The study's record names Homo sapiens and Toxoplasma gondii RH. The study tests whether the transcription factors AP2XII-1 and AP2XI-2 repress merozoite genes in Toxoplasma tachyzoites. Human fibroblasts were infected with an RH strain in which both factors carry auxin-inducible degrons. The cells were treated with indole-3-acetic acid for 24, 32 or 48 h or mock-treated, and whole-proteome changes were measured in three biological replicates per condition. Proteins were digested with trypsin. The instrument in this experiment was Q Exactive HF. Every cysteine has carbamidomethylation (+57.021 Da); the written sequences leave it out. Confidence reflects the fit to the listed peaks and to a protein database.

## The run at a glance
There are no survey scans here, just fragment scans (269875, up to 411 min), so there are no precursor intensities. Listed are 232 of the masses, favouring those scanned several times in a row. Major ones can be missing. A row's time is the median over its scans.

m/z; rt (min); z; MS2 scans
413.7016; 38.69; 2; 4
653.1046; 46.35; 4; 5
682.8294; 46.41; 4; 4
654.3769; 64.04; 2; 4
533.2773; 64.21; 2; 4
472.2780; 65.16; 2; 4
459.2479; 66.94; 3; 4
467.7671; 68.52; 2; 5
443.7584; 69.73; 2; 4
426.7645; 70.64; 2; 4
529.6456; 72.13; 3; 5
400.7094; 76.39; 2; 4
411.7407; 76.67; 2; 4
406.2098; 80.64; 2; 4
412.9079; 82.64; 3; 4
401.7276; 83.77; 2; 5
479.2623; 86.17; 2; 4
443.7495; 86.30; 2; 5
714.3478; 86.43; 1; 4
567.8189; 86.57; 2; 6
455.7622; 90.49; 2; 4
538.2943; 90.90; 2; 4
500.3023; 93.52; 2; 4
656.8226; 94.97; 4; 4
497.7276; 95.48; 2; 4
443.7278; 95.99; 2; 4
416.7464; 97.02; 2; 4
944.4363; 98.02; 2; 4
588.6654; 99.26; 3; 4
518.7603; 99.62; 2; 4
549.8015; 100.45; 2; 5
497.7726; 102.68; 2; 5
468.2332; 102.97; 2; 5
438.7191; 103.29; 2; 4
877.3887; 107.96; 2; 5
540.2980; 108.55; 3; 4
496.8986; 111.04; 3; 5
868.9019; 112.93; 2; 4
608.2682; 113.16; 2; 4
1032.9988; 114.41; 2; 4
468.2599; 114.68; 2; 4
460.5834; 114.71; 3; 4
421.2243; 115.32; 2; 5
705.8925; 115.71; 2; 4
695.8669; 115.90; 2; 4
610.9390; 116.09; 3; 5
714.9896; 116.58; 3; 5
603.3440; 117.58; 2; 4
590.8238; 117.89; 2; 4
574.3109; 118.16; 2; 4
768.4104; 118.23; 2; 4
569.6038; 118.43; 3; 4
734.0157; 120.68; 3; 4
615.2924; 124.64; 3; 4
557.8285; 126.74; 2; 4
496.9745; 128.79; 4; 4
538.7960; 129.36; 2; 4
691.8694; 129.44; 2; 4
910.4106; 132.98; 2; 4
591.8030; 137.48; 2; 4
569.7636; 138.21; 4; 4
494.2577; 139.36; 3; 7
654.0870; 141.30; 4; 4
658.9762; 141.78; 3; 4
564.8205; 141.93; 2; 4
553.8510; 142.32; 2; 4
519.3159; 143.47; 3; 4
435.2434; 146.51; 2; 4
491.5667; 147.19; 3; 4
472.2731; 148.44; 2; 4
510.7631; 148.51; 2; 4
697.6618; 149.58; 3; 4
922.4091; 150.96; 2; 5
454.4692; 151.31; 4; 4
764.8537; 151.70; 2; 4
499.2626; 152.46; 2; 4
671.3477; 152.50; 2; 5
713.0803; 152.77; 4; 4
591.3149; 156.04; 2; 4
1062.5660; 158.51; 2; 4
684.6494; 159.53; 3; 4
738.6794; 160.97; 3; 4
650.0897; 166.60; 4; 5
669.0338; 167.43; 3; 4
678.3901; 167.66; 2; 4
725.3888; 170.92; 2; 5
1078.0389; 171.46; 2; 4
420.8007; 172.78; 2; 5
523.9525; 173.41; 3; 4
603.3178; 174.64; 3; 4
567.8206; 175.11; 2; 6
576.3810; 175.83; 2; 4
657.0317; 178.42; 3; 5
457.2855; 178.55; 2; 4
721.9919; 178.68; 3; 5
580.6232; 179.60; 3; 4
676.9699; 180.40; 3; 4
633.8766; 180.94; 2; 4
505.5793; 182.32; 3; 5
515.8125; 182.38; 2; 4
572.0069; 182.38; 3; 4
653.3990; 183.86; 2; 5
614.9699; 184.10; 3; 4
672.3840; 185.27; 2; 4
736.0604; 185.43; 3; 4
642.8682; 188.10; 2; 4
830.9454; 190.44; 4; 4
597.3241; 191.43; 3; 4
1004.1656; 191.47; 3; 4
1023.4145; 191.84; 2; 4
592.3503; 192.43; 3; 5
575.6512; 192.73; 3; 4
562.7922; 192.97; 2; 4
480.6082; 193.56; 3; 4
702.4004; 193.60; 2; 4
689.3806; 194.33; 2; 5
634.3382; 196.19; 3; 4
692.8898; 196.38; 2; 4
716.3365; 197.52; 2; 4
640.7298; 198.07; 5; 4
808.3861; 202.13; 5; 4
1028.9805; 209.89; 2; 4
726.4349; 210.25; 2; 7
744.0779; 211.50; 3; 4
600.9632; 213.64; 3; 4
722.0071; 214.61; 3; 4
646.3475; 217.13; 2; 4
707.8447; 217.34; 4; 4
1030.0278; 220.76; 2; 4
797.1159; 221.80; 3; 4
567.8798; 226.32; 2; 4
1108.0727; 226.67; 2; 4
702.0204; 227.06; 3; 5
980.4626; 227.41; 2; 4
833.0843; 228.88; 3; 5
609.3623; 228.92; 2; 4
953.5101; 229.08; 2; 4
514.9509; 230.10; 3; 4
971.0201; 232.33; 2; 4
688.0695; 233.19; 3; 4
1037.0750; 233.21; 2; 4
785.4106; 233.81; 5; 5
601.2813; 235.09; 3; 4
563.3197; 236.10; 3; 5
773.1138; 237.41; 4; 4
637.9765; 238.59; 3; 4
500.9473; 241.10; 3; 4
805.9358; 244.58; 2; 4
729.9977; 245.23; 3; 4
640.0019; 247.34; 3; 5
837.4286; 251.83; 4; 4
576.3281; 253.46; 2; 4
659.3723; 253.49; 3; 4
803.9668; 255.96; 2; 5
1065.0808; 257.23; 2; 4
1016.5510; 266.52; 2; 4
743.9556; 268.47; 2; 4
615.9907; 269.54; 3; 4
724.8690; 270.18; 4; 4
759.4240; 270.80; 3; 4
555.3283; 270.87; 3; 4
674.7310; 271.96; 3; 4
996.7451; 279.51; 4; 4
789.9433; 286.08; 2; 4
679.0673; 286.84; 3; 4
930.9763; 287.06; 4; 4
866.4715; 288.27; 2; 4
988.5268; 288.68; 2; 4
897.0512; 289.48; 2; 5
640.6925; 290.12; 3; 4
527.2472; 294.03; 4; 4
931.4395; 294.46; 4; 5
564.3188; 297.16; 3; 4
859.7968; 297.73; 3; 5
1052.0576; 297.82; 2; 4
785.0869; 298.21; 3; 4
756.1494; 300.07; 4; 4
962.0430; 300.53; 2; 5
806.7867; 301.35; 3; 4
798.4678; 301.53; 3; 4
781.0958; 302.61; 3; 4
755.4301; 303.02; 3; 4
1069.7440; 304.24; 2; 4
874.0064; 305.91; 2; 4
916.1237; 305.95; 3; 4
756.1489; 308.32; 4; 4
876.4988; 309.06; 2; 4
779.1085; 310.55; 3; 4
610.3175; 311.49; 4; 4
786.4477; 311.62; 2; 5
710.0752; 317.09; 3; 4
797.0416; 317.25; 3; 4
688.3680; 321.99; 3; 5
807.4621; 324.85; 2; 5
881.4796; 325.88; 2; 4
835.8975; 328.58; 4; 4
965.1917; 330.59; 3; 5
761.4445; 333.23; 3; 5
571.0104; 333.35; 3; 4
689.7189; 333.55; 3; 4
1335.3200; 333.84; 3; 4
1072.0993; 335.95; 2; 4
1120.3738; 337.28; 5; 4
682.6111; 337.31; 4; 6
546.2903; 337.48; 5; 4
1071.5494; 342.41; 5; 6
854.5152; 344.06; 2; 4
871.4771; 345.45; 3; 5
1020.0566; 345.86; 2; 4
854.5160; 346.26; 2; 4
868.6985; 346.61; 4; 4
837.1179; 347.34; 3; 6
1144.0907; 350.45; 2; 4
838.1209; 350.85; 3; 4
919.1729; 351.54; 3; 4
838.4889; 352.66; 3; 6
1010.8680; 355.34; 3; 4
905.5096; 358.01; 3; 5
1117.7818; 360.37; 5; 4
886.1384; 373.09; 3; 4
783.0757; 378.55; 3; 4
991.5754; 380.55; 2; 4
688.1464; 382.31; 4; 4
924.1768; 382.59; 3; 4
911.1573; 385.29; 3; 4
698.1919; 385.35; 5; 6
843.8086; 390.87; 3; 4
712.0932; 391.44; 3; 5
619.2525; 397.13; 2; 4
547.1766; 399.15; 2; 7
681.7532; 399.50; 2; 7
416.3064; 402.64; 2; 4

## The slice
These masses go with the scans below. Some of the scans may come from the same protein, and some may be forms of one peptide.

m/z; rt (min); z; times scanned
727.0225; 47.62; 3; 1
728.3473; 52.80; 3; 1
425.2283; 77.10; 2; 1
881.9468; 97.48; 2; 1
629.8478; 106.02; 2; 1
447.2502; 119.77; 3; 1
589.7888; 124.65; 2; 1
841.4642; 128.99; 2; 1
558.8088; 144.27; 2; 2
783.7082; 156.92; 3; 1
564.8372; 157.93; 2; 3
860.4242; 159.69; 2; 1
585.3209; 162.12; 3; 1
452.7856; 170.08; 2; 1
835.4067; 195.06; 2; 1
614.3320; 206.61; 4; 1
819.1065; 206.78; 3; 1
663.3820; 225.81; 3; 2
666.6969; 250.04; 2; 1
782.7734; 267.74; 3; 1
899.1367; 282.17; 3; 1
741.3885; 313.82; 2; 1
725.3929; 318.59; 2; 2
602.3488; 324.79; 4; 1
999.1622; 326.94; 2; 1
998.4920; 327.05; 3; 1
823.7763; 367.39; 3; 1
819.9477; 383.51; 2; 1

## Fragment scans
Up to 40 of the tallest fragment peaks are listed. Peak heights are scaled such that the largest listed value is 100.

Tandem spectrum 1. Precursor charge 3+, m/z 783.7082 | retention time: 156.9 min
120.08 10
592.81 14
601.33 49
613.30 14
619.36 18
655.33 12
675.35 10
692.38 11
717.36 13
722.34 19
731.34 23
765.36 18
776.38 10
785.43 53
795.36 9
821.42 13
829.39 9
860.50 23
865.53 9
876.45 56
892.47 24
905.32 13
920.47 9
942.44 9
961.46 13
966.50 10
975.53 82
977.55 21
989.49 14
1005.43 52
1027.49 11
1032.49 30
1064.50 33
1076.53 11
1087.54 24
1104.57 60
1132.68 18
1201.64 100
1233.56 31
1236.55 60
Fragment assignments: 692.38 y5; 821.42 y6 +E; 892.47 y7 +A; 1064.50 y9 +GD; 1236.55 y11 +GD; 731.34 y13 2+ +PQ; 675.35 y5-NH3; 120.08 Imm-F
Interpretation: ASQAVAVSSSPQGDGDAEALFWR
Confidence in the match: probable
Source protein: Uncharacterized protein (TGRH88_071040, A0A7J6K2Y5, Toxoplasma gondii)

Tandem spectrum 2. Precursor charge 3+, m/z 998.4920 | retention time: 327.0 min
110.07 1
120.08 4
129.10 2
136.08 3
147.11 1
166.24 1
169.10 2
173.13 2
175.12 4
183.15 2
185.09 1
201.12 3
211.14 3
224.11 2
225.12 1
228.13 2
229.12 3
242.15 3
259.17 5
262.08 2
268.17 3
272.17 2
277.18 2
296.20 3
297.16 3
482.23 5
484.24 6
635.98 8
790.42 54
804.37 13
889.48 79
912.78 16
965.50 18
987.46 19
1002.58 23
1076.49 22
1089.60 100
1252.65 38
Fragment assignments: 175.12 y1 +R; 790.42 y6; 889.48 y7 +V; 1002.58 y8 +L; 1089.60 y9 +S; 1252.65 y10 +Y; 211.14 b2 +LP; 987.46 b17-H2O 2+; 183.15 a2; 169.10 int(PA); 173.13 int(SL-CO); 185.09 int(PS); 201.12 int(SL); 242.15 int(LQ); 262.08 int(TC); 482.23 int(PSPAE); 136.08 Imm-Y
Interpretation: LPSPAEQEKEIEETCYSLVTSWLQR
Confidence in the match: probable
Source protein: Uncharacterized protein (TGRH88_071040, A0A7J6K2Y5, Toxoplasma gondii)

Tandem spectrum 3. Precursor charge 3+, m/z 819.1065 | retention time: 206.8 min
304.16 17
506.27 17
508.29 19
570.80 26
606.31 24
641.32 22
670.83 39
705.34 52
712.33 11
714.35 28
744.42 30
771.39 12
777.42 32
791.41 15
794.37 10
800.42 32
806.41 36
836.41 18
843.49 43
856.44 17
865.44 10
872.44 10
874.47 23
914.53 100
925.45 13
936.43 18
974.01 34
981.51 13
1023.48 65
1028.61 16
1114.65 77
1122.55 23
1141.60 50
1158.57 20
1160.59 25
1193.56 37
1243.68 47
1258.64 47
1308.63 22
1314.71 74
Fragment assignments: 304.16 y2 +ER; 744.42 y6; 843.49 y7 +V; 914.53 y8 +A; 1114.65 y10 +SI; 1243.68 y11 +E; 1314.71 y12 +A; 974.01 y18 2+; 508.29 b5; 777.42 b8 +PTA; 874.47 b9 +P; 506.27 b10 2+ +H; 570.80 b11 2+ +E; 606.31 b12 2+ +A; 670.83 b13 2+ +E; 714.35 b14 2+ +S; 806.41 b16 2+ +IA; 1122.55 b11-H2O; 705.34 b14-H2O 2+
Interpretation: VLSAHPTAPHEAESIAVVLLDER at M+1
Confidence in the match: secure
Source protein: Uncharacterized protein (TGRH88_071040, A0A7J6K2Y5, Toxoplasma gondii)

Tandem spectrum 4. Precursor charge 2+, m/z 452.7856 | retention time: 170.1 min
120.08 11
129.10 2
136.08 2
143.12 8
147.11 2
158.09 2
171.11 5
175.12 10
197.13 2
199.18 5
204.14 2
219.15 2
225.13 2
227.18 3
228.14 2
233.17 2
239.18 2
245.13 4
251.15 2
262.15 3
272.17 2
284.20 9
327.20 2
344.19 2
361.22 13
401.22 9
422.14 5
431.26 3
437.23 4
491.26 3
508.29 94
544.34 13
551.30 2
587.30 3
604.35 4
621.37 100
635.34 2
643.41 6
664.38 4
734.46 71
Fragment assignments: 175.12 y1 +R; 262.15 y2 +S; 361.22 y3 +V; 508.29 y4 +F; 621.37 y5 +L; 734.46 y6 +L; 171.11 b2 +GL; 284.20 b3 +L; 158.09 y1-NH3; 245.13 y2-NH3; 344.19 y3-NH3; 491.26 y4-NH3; 604.35 y5-NH3; 143.12 a2; 199.18 int(LL-CO); 227.18 int(LL); 120.08 Imm-F
Interpretation: GLLLFVSR
Confidence in the match: secure
Source protein: Uncharacterized protein (TGRH88_071040, A0A7J6K2Y5, Toxoplasma gondii)

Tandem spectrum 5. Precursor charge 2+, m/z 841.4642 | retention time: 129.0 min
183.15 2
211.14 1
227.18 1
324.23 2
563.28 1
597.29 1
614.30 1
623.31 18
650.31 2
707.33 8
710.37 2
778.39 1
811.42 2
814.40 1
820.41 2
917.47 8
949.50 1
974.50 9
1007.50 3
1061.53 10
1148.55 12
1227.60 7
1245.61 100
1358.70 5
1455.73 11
Fragment assignments: 563.28 y5; 650.31 y6 +S; 707.33 y7 +G; 820.41 y8 +L; 917.47 y9 +P; 974.50 y10 +G; 1061.53 y11 +S; 1148.55 y12 +S; 1245.61 y13 +P; 623.31 y13 2+; 1358.70 y14 +I; 1455.73 y15 +P; 227.18 b2 +LL; 324.23 b3 +P; 1227.60 y13-H2O; 614.30 y13-H2O 2+; 183.15 int(LP-CO); 211.14 int(LP)
Interpretation: LLPIPSSGPLGSSAETR
Confidence in the match: secure
Source protein: Uncharacterized protein (TGRH88_071040, A0A7J6K2Y5, Toxoplasma gondii)

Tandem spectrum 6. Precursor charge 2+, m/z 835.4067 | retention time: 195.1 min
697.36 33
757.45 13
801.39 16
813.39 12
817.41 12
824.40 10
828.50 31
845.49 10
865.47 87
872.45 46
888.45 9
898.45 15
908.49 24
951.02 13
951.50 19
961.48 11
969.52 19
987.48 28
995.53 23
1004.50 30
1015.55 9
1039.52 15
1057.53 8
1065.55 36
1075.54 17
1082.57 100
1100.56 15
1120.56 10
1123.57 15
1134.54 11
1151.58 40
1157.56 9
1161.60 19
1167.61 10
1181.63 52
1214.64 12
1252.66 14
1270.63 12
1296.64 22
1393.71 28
Fragment assignments: 908.49 y8; 995.53 y9 +S; 1082.57 y10 +S; 1181.63 y11 +V; 1252.66 y12 +A; 1065.55 y10-NH3
Interpretation: GACEAVSSAFAFLPSR
Confidence in the match: probable
Source protein: Uncharacterized protein (TGRH88_071040, A0A7J6K2Y5, Toxoplasma gondii)

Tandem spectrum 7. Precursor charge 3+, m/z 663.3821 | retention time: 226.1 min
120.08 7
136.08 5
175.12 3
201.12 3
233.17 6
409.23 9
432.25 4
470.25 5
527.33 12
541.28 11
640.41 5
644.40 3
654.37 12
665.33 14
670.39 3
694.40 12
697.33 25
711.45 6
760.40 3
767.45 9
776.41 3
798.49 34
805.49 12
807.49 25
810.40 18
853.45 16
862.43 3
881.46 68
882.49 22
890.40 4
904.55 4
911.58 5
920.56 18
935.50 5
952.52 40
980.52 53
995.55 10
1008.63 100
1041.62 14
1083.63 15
Fragment assignments: 175.12 y1 +R; 527.33 y5; 640.41 y6 +L; 711.45 y7 +A; 798.49 y8 +S; 911.58 y9 +L; 1008.63 y10 +P; 697.33 b6; 810.40 b7 +L; 881.46 b8 +A; 980.52 b9 +V; 853.45 a8; 952.52 a9; 201.12 int(LS)
Interpretation: RQEGPELAVPLSALPALAR
Confidence in the match: secure
Source protein: Uncharacterized protein (TGRH88_071040, A0A7J6K2Y5, Toxoplasma gondii)

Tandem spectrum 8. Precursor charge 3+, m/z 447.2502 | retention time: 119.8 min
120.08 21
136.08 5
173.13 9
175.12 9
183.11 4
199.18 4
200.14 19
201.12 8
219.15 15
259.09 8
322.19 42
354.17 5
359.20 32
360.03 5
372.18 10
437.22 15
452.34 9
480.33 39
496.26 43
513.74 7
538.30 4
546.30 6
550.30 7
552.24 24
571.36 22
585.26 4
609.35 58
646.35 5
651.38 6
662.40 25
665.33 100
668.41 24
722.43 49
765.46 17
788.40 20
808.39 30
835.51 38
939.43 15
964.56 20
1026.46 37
Fragment assignments: 175.12 y1 +R; 359.20 y3 +PS; 496.26 y4 +H; 609.35 y5 +L; 722.43 y6 +L; 835.51 y7 +L; 964.56 y8 +E; 538.30 y9-H2O 2+; 219.15 a2; 354.17 int(EEL-H2O); 372.18 int(EEL); 120.08 Imm-F
Interpretation: FVEELLLHPSR
Confidence in the match: secure
Source protein: Uncharacterized protein (TGRH88_071040, A0A7J6K2Y5, Toxoplasma gondii)

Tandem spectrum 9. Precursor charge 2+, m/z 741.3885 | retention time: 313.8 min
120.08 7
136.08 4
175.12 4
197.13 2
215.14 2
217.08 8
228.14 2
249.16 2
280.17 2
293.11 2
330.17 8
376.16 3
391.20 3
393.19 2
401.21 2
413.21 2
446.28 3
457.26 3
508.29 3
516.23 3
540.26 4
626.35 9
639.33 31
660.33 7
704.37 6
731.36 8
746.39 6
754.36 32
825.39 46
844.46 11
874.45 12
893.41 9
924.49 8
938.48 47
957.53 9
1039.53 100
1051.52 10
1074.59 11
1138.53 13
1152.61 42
Fragment assignments: 175.12 y1 +R; 393.19 y2 +W[Dioxidation]; 540.26 y3 +F; 639.33 y4 +V; 754.36 y5 +D; 825.39 y6 +A; 413.21 y6 2+; 938.48 y7 +L; 1039.53 y8 +T; 1152.61 y9 +L; 217.08 b2 +SE; 330.17 b3 +L; 376.16 y2-NH3; 924.49 b9-H2O; 197.13 int(LT-H2O); 215.14 int(LT); 457.26 int(ELLT); 120.08 Imm-F
Interpretation: SELLTLADVFW[Dioxidation]R
Confidence in the match: probable
Source protein: Uncharacterized protein (TGRH88_071040, A0A7J6K2Y5, Toxoplasma gondii)

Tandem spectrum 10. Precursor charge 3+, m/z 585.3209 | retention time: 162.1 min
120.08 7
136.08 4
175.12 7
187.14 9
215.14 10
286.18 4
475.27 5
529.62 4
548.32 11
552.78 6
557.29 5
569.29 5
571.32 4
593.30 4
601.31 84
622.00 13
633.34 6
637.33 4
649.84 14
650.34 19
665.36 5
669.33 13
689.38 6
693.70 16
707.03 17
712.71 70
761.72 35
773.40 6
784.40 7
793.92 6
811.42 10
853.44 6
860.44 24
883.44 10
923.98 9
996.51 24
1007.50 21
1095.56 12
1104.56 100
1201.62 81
Fragment assignments: 175.12 y1 +R; 773.40 y7; 860.44 y8 +S; 1007.50 y9 +F; 1104.56 y10 +P; 552.78 y10 2+; 1201.62 y11 +P; 601.31 y11 2+; 649.84 y12 2+ +P; 215.14 b2 +TI; 286.18 b3 +A; 187.14 a2; 120.08 Imm-F; 650.34 y12 2+ iso1
Interpretation: TIAVAPPPFSSFAVHGR
Confidence in the match: secure
Source protein: Uncharacterized protein (TGRH88_071040, A0A7J6K2Y5, Toxoplasma gondii)

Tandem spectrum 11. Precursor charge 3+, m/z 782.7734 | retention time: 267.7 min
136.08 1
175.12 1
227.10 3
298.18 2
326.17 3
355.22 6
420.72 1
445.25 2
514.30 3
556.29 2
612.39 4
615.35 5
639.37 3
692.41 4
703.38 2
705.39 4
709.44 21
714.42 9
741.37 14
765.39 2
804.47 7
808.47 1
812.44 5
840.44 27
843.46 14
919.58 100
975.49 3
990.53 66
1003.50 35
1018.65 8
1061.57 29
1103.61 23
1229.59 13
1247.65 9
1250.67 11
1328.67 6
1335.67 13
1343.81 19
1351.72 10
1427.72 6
Fragment assignments: 175.12 y1 +R; 612.39 y5; 709.44 y6 +P; 355.22 y6 2+; 919.58 y8 +PL; 1018.65 y9 +V; 1343.81 y12 +PEV; 556.29 b5; 741.37 b7 +GQ; 840.44 b8 +V; 420.72 b8 2+; 1003.50 b9 +Y; 1229.59 b11 +PE; 1328.67 b12 +V; 1427.72 b13 +V; 692.41 y6-NH3; 812.44 a8; 227.10 int(PE); 326.17 int(PEV); 136.08 Imm-Y
Interpretation: HAFSLGQVYPEVVPLPPVLQR
Confidence in the match: secure
Source protein: Uncharacterized protein (TGRH88_071040, A0A7J6K2Y5, Toxoplasma gondii)
Likely interfering peptide: TLTFLFEVTPIER, charge 2, m/z 783.44; its peaks: 514.30 y4; 615.35 y5; 714.42 y6; 843.46 y7; 990.53 y8; 1103.61 y9

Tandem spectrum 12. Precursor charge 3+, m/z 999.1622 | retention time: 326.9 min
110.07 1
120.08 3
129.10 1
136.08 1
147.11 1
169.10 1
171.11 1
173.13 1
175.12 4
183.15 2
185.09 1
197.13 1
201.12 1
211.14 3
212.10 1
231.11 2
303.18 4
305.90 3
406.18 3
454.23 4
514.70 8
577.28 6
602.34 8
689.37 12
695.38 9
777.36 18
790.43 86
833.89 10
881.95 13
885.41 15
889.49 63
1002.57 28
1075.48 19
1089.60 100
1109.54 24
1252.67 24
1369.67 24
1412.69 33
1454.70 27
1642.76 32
Fragment assignments: 175.12 y1 +R; 303.18 y2 +Q; 602.34 y4 +WL; 689.37 y5 +S; 790.43 y6 +T; 889.49 y7 +V; 1002.57 y8 +L; 1089.60 y9 +S; 1252.67 y10 +Y; 1412.69 y11 +C; 1642.76 y13 +ET; 211.14 b2 +LP; 1109.54 b10; 183.15 a2; 169.10 int(PA); 173.13 int(SL-CO); 185.09 int(PS); 201.12 int(SL); 136.08 Imm-Y
Interpretation: LPSPAEQEKEIEETCYSLVTSWLQR at M+2
Confidence in the match: secure
Source protein: Uncharacterized protein (TGRH88_071040, A0A7J6K2Y5, Toxoplasma gondii)

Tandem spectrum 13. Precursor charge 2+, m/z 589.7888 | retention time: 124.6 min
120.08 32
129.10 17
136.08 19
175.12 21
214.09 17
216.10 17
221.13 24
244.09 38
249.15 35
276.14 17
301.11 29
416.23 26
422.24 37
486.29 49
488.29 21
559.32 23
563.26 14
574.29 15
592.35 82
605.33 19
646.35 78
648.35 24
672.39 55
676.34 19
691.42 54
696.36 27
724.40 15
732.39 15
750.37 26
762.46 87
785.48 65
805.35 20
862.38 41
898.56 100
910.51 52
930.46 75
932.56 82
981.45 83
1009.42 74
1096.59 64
Fragment assignments: 696.36 y6; 930.46 y8 +SF; 129.10 y1-H2O; 221.13 a2; 120.08 Imm-F; 136.08 Imm-Y
Interpretation: TFSFYLSEGK
Confidence in the match: uncertain
Source protein: Uncharacterized protein (TGRH88_071040, A0A7J6K2Y5, Toxoplasma gondii), if the peptide is right
Likely interfering peptide: NEGLAVGLFQK, charge 2, m/z 588.33; its peaks: 244.09 b2; 301.11 b3; 422.24 y3; 592.35 y5; 932.56 y9

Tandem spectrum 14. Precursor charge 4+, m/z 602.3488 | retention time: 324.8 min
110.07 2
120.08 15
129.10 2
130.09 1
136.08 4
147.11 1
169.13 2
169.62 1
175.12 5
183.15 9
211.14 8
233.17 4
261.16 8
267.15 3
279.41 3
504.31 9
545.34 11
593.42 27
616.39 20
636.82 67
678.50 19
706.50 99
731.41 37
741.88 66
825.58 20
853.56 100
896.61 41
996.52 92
Fragment assignments: 175.12 y1 +R; 545.34 y5; 616.39 y6 +A; 731.41 y7 +D; 996.52 y10 +AGH; 636.82 y12 2+ +FE; 741.88 y14 2+ +PL; 593.42 b5; 706.50 b6 +L; 853.56 b7 +F; 678.50 a6; 183.15 int(PL-CO); 211.14 int(PL); 233.17 int(LF-CO); 261.16 int(LF); 110.07 Imm-H; 120.08 Imm-F
Interpretation: LLRPLLFAPLFEAGHDASGILR
Confidence in the match: probable
Source protein: Uncharacterized protein (TGRH88_071040, A0A7J6K2Y5, Toxoplasma gondii)

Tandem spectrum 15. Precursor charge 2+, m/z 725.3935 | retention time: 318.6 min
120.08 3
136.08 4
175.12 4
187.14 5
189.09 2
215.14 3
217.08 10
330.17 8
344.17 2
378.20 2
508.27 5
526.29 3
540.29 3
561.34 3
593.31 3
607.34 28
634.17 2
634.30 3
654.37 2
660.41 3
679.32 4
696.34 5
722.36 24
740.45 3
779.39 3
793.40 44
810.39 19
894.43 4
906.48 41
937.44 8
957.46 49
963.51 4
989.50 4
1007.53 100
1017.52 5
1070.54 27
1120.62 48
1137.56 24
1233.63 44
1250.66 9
Against scan 9, the neutral mass is about 31.99 Da lighter. Shared peaks include that scan's b2, b3 and y1. Moved by the same mass: scan 9's y3 to 508.27, y4 to 607.34, y5 to 722.36, y6 to 793.40, y7 to 906.48.
Fragment assignments: 175.12 y1 +R; 508.27 y3 +FW; 607.34 y4 +V; 722.36 y5 +D; 793.40 y6 +A; 906.48 y7 +L; 1007.53 y8 +T; 1120.62 y9 +L; 217.08 b2 +SE; 330.17 b3 +L; 344.17 y2-NH3; 526.29 b5-H2O; 189.09 a2; 187.14 int(LT-CO); 215.14 int(LT); 120.08 Imm-F
Interpretation: SELLTLADVFWR
Confidence in the match: secure
Source protein: Uncharacterized protein (TGRH88_071040, A0A7J6K2Y5, Toxoplasma gondii)

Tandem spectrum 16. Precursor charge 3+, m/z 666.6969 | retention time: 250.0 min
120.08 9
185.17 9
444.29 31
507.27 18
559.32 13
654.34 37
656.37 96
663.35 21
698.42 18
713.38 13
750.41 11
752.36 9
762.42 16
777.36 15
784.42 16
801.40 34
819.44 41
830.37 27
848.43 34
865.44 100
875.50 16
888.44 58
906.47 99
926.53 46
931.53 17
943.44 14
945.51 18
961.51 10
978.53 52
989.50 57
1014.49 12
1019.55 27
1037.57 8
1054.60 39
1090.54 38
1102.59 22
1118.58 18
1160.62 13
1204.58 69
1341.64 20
Fragment assignments: 444.29 y4; 559.32 y5 +D; 656.37 y6 +P; 819.44 y7 +Y; 906.47 y8 +S; 1019.55 y9 +L; 750.41 b7; 865.44 b8 +D; 978.53 b9 +L; 1160.62 b11-H2O
Interpretation: ILHSALDDLLSYPDVGLR at M+1
Confidence in the match: probable
Source protein: Uncharacterized protein (TGRH88_071040, A0A7J6K2Y5, Toxoplasma gondii)

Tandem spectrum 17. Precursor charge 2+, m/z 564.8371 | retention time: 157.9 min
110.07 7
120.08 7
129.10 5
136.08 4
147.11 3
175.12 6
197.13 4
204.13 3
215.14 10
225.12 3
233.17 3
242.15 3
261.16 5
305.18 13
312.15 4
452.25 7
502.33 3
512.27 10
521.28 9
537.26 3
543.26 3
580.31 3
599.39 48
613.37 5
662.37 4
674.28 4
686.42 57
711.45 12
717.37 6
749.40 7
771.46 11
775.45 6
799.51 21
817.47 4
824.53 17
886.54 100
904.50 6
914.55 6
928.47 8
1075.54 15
Fragment assignments: 175.12 y1 +R; 502.33 y4 +LLT; 599.39 y5 +P; 686.42 y6 +S; 799.51 y7 +L; 886.54 y8 +S; 225.12 b2-H2O; 312.15 b3-H2O; 512.27 b5-H2O; 215.14 a2
Interpretation: ELSLSPLLTR
Confidence in the match: secure
Source protein: Uncharacterized protein (TGRH88_071040, A0A7J6K2Y5, Toxoplasma gondii)

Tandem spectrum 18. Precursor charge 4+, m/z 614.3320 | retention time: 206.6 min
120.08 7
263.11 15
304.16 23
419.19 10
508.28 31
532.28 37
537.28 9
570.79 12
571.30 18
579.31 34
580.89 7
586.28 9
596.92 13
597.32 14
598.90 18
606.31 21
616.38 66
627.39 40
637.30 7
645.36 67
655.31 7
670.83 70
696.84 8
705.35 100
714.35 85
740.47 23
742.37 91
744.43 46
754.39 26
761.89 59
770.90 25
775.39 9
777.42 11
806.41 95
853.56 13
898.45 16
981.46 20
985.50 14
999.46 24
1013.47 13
Fragment assignments: 304.16 y2 +ER; 419.19 y3 +D; 532.28 y4 +L; 645.36 y5 +L; 744.43 y6 +V; 777.42 b8; 570.79 b11 2+ +PHE; 606.31 b12 2+ +A; 670.83 b13 2+ +E; 714.35 b14 2+ +S; 770.90 b15 2+ +I; 806.41 b16 2+ +A; 597.32 b12-H2O 2+; 705.35 b14-H2O 2+; 761.89 b15-H2O 2+
Interpretation: VLSAHPTAPHEAESIAVVLLDER
Confidence in the match: secure
Source protein: Uncharacterized protein (TGRH88_071040, A0A7J6K2Y5, Toxoplasma gondii)

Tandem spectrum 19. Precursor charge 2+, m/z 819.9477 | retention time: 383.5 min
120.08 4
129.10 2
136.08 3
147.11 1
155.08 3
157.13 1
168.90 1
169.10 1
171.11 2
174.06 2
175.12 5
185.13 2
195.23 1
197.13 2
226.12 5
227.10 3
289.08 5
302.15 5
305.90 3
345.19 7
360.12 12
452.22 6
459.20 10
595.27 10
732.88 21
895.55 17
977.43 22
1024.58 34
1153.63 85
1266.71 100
Fragment assignments: 175.12 y1 +R; 895.55 y7; 1024.58 y8 +E; 1153.63 y9 +E; 1266.71 y10 +L; 169.10 b2 +AP; 226.12 b3 +G; 155.08 int(PG); 157.13 int(LA-CO); 185.13 int(LA); 302.15 int(PGF); 120.08 Imm-F; 136.08 Imm-Y
Interpretation: APGFLEELFLAYLR
Confidence in the match: secure
Source protein: Uncharacterized protein (TGRH88_071040, A0A7J6K2Y5, Toxoplasma gondii)

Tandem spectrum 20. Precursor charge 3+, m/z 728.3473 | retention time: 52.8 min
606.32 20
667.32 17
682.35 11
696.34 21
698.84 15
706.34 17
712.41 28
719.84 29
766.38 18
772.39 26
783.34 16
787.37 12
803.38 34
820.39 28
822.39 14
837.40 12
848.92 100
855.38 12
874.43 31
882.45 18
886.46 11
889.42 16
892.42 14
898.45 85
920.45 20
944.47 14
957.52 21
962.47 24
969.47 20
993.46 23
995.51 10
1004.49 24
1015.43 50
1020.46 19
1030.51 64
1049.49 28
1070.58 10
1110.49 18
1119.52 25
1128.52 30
Fragment assignments: 706.34 y7; 803.38 y8 +P; 1030.51 y11 +GVA; 698.84 y15 2+; 848.92 y18 2+ +GSR; 898.45 y19 2+ +V; 962.47 y21 2+ +GA; 787.37 b9; 1128.52 y12-NH3
Interpretation: SGDGAVGSRPGPN[Deamidated]GVAPGGLCGSR
Confidence in the match: probable
Source protein: Uncharacterized protein (TGRH88_071040, A0A7J6K2Y5, Toxoplasma gondii)

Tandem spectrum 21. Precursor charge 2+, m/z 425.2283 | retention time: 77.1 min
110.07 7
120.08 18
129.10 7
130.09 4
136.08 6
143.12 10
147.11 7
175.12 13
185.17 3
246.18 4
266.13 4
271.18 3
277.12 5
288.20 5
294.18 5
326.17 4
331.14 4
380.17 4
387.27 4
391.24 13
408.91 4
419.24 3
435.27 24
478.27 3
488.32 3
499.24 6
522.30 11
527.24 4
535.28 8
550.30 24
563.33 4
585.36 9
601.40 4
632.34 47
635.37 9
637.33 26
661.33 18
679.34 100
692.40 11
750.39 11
Fragment assignments: 175.12 y1 +R; 288.20 y2 +L; 435.27 y3 +F; 550.30 y4 +D; 679.34 y5 +E; 271.18 y2-NH3; 661.33 y5-H2O; 143.12 a2; 120.08 Imm-F
Interpretation: AVEDFLR
Confidence in the match: probable
Source protein: Uncharacterized protein (TGRH88_071040, A0A7J6K2Y5, Toxoplasma gondii)

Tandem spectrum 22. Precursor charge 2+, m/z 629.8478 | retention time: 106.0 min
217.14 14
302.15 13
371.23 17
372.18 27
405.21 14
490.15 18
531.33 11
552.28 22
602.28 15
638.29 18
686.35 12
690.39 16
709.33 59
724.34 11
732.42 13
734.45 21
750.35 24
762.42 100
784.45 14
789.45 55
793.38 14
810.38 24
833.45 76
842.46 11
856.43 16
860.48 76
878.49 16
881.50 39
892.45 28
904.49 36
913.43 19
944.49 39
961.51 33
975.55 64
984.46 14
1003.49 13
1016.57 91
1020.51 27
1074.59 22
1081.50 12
Fragment assignments: 405.21 y5; 552.28 y6 +F; 762.42 y8 +PL; 833.45 y9 +A; 961.51 y10 +Q; 1074.59 y11 +L; 944.49 y10-NH3; 690.39 b7-NH3
Interpretation: SPLQAPLFGGGSK
Confidence in the match: secure
Source protein: Uncharacterized protein (TGRH88_071040, A0A7J6K2Y5, Toxoplasma gondii)

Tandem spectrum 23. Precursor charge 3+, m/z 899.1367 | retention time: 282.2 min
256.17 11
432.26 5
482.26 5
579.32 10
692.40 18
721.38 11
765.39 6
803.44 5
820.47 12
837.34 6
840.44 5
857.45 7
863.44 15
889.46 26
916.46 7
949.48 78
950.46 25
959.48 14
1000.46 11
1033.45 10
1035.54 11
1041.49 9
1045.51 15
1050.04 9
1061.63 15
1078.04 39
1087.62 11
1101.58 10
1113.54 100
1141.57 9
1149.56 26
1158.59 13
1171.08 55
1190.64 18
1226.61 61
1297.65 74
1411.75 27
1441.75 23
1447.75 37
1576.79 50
Fragment assignments: 432.26 y4; 579.32 y5 +F; 692.40 y6 +L; 820.47 y7 +Q; 1061.63 y9 +LQ; 1190.64 y10 +E; 1447.75 y12 +QE; 1576.79 y13 +E; 949.48 y16 2+ +PSH; 1078.04 y19 2+ +GSL; 1171.08 y20 2+ +W; 256.17 b3 +AAI; 803.44 y7-NH3; 1101.58 b11-H2O; 1050.04 b19-H2O 2+
Interpretation: AAIVWGSLPSHEQEELQQLFAVSR
Confidence in the match: secure
Source protein: Uncharacterized protein (TGRH88_071040, A0A7J6K2Y5, Toxoplasma gondii)

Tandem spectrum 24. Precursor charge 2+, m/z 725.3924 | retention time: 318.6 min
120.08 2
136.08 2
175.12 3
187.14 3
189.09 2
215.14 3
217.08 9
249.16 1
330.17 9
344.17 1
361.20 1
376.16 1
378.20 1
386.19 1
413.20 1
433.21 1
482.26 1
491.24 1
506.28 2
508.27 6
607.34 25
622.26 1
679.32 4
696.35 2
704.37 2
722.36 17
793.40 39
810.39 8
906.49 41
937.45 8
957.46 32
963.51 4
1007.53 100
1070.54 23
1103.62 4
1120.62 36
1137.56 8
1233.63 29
The same precursor as scan 15 and at about the same time. Shared peaks include scan 15's y1, y3, y4, y5, y6, y7, y8 and y9.
Fragment assignments: 175.12 y1 +R; 361.20 y2 +W; 508.27 y3 +F; 607.34 y4 +V; 722.36 y5 +D; 793.40 y6 +A; 906.49 y7 +L; 1007.53 y8 +T; 1120.62 y9 +L; 217.08 b2 +SE; 330.17 b3 +L; 344.17 y2-NH3; 491.24 y3-NH3; 189.09 a2; 187.14 int(LT-CO); 215.14 int(LT); 433.21 int(ADVF); 120.08 Imm-F
Interpretation: SELLTLADVFWR
Confidence in the match: secure
Source protein: Uncharacterized protein (TGRH88_071040, A0A7J6K2Y5, Toxoplasma gondii)

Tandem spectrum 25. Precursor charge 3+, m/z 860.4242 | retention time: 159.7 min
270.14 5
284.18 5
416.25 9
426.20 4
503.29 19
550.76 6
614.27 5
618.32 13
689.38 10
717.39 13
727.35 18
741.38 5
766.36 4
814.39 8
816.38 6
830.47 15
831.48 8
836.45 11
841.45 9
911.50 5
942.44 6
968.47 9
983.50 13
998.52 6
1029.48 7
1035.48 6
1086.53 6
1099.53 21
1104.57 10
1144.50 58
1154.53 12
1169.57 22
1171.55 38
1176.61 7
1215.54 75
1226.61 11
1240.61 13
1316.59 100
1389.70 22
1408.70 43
Fragment assignments: 416.25 y4; 503.29 y5 +S; 689.38 y7 +SV; 836.45 y8 +F; 983.50 y9 +F; 1169.57 y11 +AD; 1240.61 y12 +A; 1408.70 y14 +PA; 614.27 b5; 727.35 b6 +L; 814.39 b7 +S; 1029.48 b9 +TN; 550.76 b10 2+ +A; 1171.55 b11 +A; 1154.53 b11-NH3; 270.14 int(PTA); 426.20 int(PAAAD)
Interpretation: NYHAQLSTNAAPAAADFFSVSPTAK
Confidence in the match: secure
Source protein: Uncharacterized protein (TGRH88_071040, A0A7J6K2Y5, Toxoplasma gondii)

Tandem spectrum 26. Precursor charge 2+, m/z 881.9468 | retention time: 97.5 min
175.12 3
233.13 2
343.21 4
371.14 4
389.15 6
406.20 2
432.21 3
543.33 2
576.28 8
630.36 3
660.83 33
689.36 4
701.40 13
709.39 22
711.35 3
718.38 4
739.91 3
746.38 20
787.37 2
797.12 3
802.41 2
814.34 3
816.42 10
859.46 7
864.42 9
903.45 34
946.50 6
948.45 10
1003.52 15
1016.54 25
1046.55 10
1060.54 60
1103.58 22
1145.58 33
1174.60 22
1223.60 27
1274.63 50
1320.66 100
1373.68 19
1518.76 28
Fragment assignments: 175.12 y1 +R; 576.28 y6; 689.36 y7 +L; 746.38 y8 +G; 859.46 y9 +L; 946.50 y10 +S; 1003.52 y11 +G; 1060.54 y12 +G; 1223.60 y13 +Y; 1320.66 y14 +P; 660.83 y14 2+; 711.35 y15 2+ +T; 1518.76 y16 +P
Interpretation: SGVPTPYGGSLGLGSEGAR at M+1
Confidence in the match: secure
Source protein: Uncharacterized protein (TGRH88_071040, A0A7J6K2Y5, Toxoplasma gondii)

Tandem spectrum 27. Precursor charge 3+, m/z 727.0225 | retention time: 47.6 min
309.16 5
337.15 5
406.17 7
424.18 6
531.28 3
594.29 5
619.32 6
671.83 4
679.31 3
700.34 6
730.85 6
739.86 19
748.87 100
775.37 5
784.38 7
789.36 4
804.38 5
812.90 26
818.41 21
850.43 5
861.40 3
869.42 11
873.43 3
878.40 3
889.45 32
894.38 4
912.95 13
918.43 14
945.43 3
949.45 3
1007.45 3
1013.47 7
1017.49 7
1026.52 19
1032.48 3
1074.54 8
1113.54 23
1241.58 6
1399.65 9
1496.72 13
Fragment assignments: 619.32 y6; 818.41 y8 +AQ; 889.45 y9 +A; 1026.52 y10 +H; 1113.54 y11 +S; 1241.58 y12 +Q; 671.83 y13 2+ +T; 1399.65 y14 +G; 700.34 y14 2+; 1496.72 y15 +P; 748.87 y15 2+; 784.38 y16 2+ +A; 812.90 y17 2+ +G; 869.42 y18 2+ +L; 912.95 y19 2+ +S; 739.86 y15-H2O 2+; 775.37 y16-H2O 2+; 804.38 y17-NH3 2+; 337.15 b4-H2O; 424.18 b5-H2O; 594.29 b7-H2O
Interpretation: EPGASLGAPGTQSHAAQAQSASR
Confidence in the match: secure
Source protein: Uncharacterized protein (TGRH88_071040, A0A7J6K2Y5, Toxoplasma gondii)

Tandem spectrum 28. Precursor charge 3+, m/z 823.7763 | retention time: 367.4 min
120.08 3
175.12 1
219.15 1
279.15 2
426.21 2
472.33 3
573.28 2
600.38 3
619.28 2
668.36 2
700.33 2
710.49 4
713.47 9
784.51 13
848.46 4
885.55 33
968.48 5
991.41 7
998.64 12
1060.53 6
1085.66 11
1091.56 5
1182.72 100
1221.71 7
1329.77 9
Fragment assignments: 175.12 y1 +R; 472.33 y4 +LLA; 600.38 y5 +Q; 713.47 y6 +L; 784.51 y7 +A; 885.55 y8 +T; 998.64 y9 +I; 1085.66 y10 +S; 1182.72 y11 +P; 219.15 a2; 120.08 Imm-F
Interpretation: FVQDESFSSIFPSITALQLLAR
Confidence in the match: secure
Source protein: Uncharacterized protein (TGRH88_071040, A0A7J6K2Y5, Toxoplasma gondii)

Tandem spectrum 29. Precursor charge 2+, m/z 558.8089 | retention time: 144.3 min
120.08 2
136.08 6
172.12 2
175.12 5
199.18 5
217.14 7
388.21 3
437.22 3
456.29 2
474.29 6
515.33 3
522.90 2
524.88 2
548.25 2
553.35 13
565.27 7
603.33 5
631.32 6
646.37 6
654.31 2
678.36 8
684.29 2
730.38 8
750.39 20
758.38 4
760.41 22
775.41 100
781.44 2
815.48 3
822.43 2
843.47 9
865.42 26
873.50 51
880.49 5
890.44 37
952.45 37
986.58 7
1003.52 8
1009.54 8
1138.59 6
Fragment assignments: 175.12 y1 +R; 437.22 y3 +FD; 565.27 y4 +Q; 678.36 y5 +L; 775.41 y6 +P; 388.21 y6 2+; 890.44 y7 +D; 1003.52 y8 +I; 548.25 y4-NH3; 758.38 y6-NH3; 199.18 a2; 120.08 Imm-F
Interpretation: IIDPLQFDR
Confidence in the match: secure
Source protein: Uncharacterized protein (TGRH88_071040, A0A7J6K2Y5, Toxoplasma gondii)

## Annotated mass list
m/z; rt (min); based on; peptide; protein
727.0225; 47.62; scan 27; EPGASLGAPGTQSHAAQAQSASR; Uncharacterized protein (A0A7J6K2Y5)
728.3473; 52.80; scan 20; SGDGAVGSRPGPN[Deamidated]GVAPGGLCGSR; Uncharacterized protein (A0A7J6K2Y5)
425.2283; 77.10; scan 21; AVEDFLR; Uncharacterized protein (A0A7J6K2Y5)
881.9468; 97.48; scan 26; SGVPTPYGGSLGLGSEGAR at M+1; Uncharacterized protein (A0A7J6K2Y5)
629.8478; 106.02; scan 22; SPLQAPLFGGGSK; Uncharacterized protein (A0A7J6K2Y5)
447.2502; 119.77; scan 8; FVEELLLHPSR; Uncharacterized protein (A0A7J6K2Y5)
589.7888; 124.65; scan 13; TFSFYLSEGK (only a guess); Uncharacterized protein (A0A7J6K2Y5), if the peptide is right
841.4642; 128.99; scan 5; LLPIPSSGPLGSSAETR; Uncharacterized protein (A0A7J6K2Y5)
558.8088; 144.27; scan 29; IIDPLQFDR; Uncharacterized protein (A0A7J6K2Y5)
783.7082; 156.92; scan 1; ASQAVAVSSSPQGDGDAEALFWR; Uncharacterized protein (A0A7J6K2Y5)
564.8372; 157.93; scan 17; ELSLSPLLTR; Uncharacterized protein (A0A7J6K2Y5)
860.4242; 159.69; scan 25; NYHAQLSTNAAPAAADFFSVSPTAK; Uncharacterized protein (A0A7J6K2Y5)
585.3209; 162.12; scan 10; TIAVAPPPFSSFAVHGR; Uncharacterized protein (A0A7J6K2Y5)
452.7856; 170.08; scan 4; GLLLFVSR; Uncharacterized protein (A0A7J6K2Y5)
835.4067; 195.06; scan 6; GACEAVSSAFAFLPSR; Uncharacterized protein (A0A7J6K2Y5)
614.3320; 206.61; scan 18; VLSAHPTAPHEAESIAVVLLDER; Uncharacterized protein (A0A7J6K2Y5)
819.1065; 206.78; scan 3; VLSAHPTAPHEAESIAVVLLDER at M+1; Uncharacterized protein (A0A7J6K2Y5)
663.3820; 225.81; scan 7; RQEGPELAVPLSALPALAR; Uncharacterized protein (A0A7J6K2Y5)
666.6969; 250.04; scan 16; ILHSALDDLLSYPDVGLR at M+1; Uncharacterized protein (A0A7J6K2Y5)
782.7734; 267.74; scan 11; HAFSLGQVYPEVVPLPPVLQR; Uncharacterized protein (A0A7J6K2Y5)
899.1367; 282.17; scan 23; AAIVWGSLPSHEQEELQQLFAVSR; Uncharacterized protein (A0A7J6K2Y5)
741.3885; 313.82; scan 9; SELLTLADVFW[Dioxidation]R; Uncharacterized protein (A0A7J6K2Y5)
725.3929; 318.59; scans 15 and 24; SELLTLADVFWR; Uncharacterized protein (A0A7J6K2Y5)
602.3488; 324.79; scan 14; LLRPLLFAPLFEAGHDASGILR; Uncharacterized protein (A0A7J6K2Y5)
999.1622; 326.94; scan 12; LPSPAEQEKEIEETCYSLVTSWLQR at M+2; Uncharacterized protein (A0A7J6K2Y5)
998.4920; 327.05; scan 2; LPSPAEQEKEIEETCYSLVTSWLQR; Uncharacterized protein (A0A7J6K2Y5)
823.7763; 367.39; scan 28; FVQDESFSSIFPSITALQLLAR; Uncharacterized protein (A0A7J6K2Y5)
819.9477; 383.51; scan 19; APGFLEELFLAYLR; Uncharacterized protein (A0A7J6K2Y5)

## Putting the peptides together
- Scans 1, 2, 3, 4, 5, 6, 7, 8, 9, 10, 11, 12, 14, 15, 16, 17, 18, 19, 20, 21, 22, 23, 24, 25, 26, 27, 28 and 29: 24 peptides of Uncharacterized protein (TGRH88_071040, A0A7J6K2Y5, Toxoplasma gondii). These scans cover residues 116-136, 446-462, 548-563, 691-703, 717-739, 803-826, 1079-1095, 1109-1127, 1304-1322, 1360-1373, 1565-1587, 1737-1791, 1973-1996, 2026-2034, 2212-2236, 2250-2272, 2622-2628, 2683-2694, 2698-2719, 2789-2806, 2828-2837 and 2849-2859 of its 3039 residues. Scan 13 may belong here too.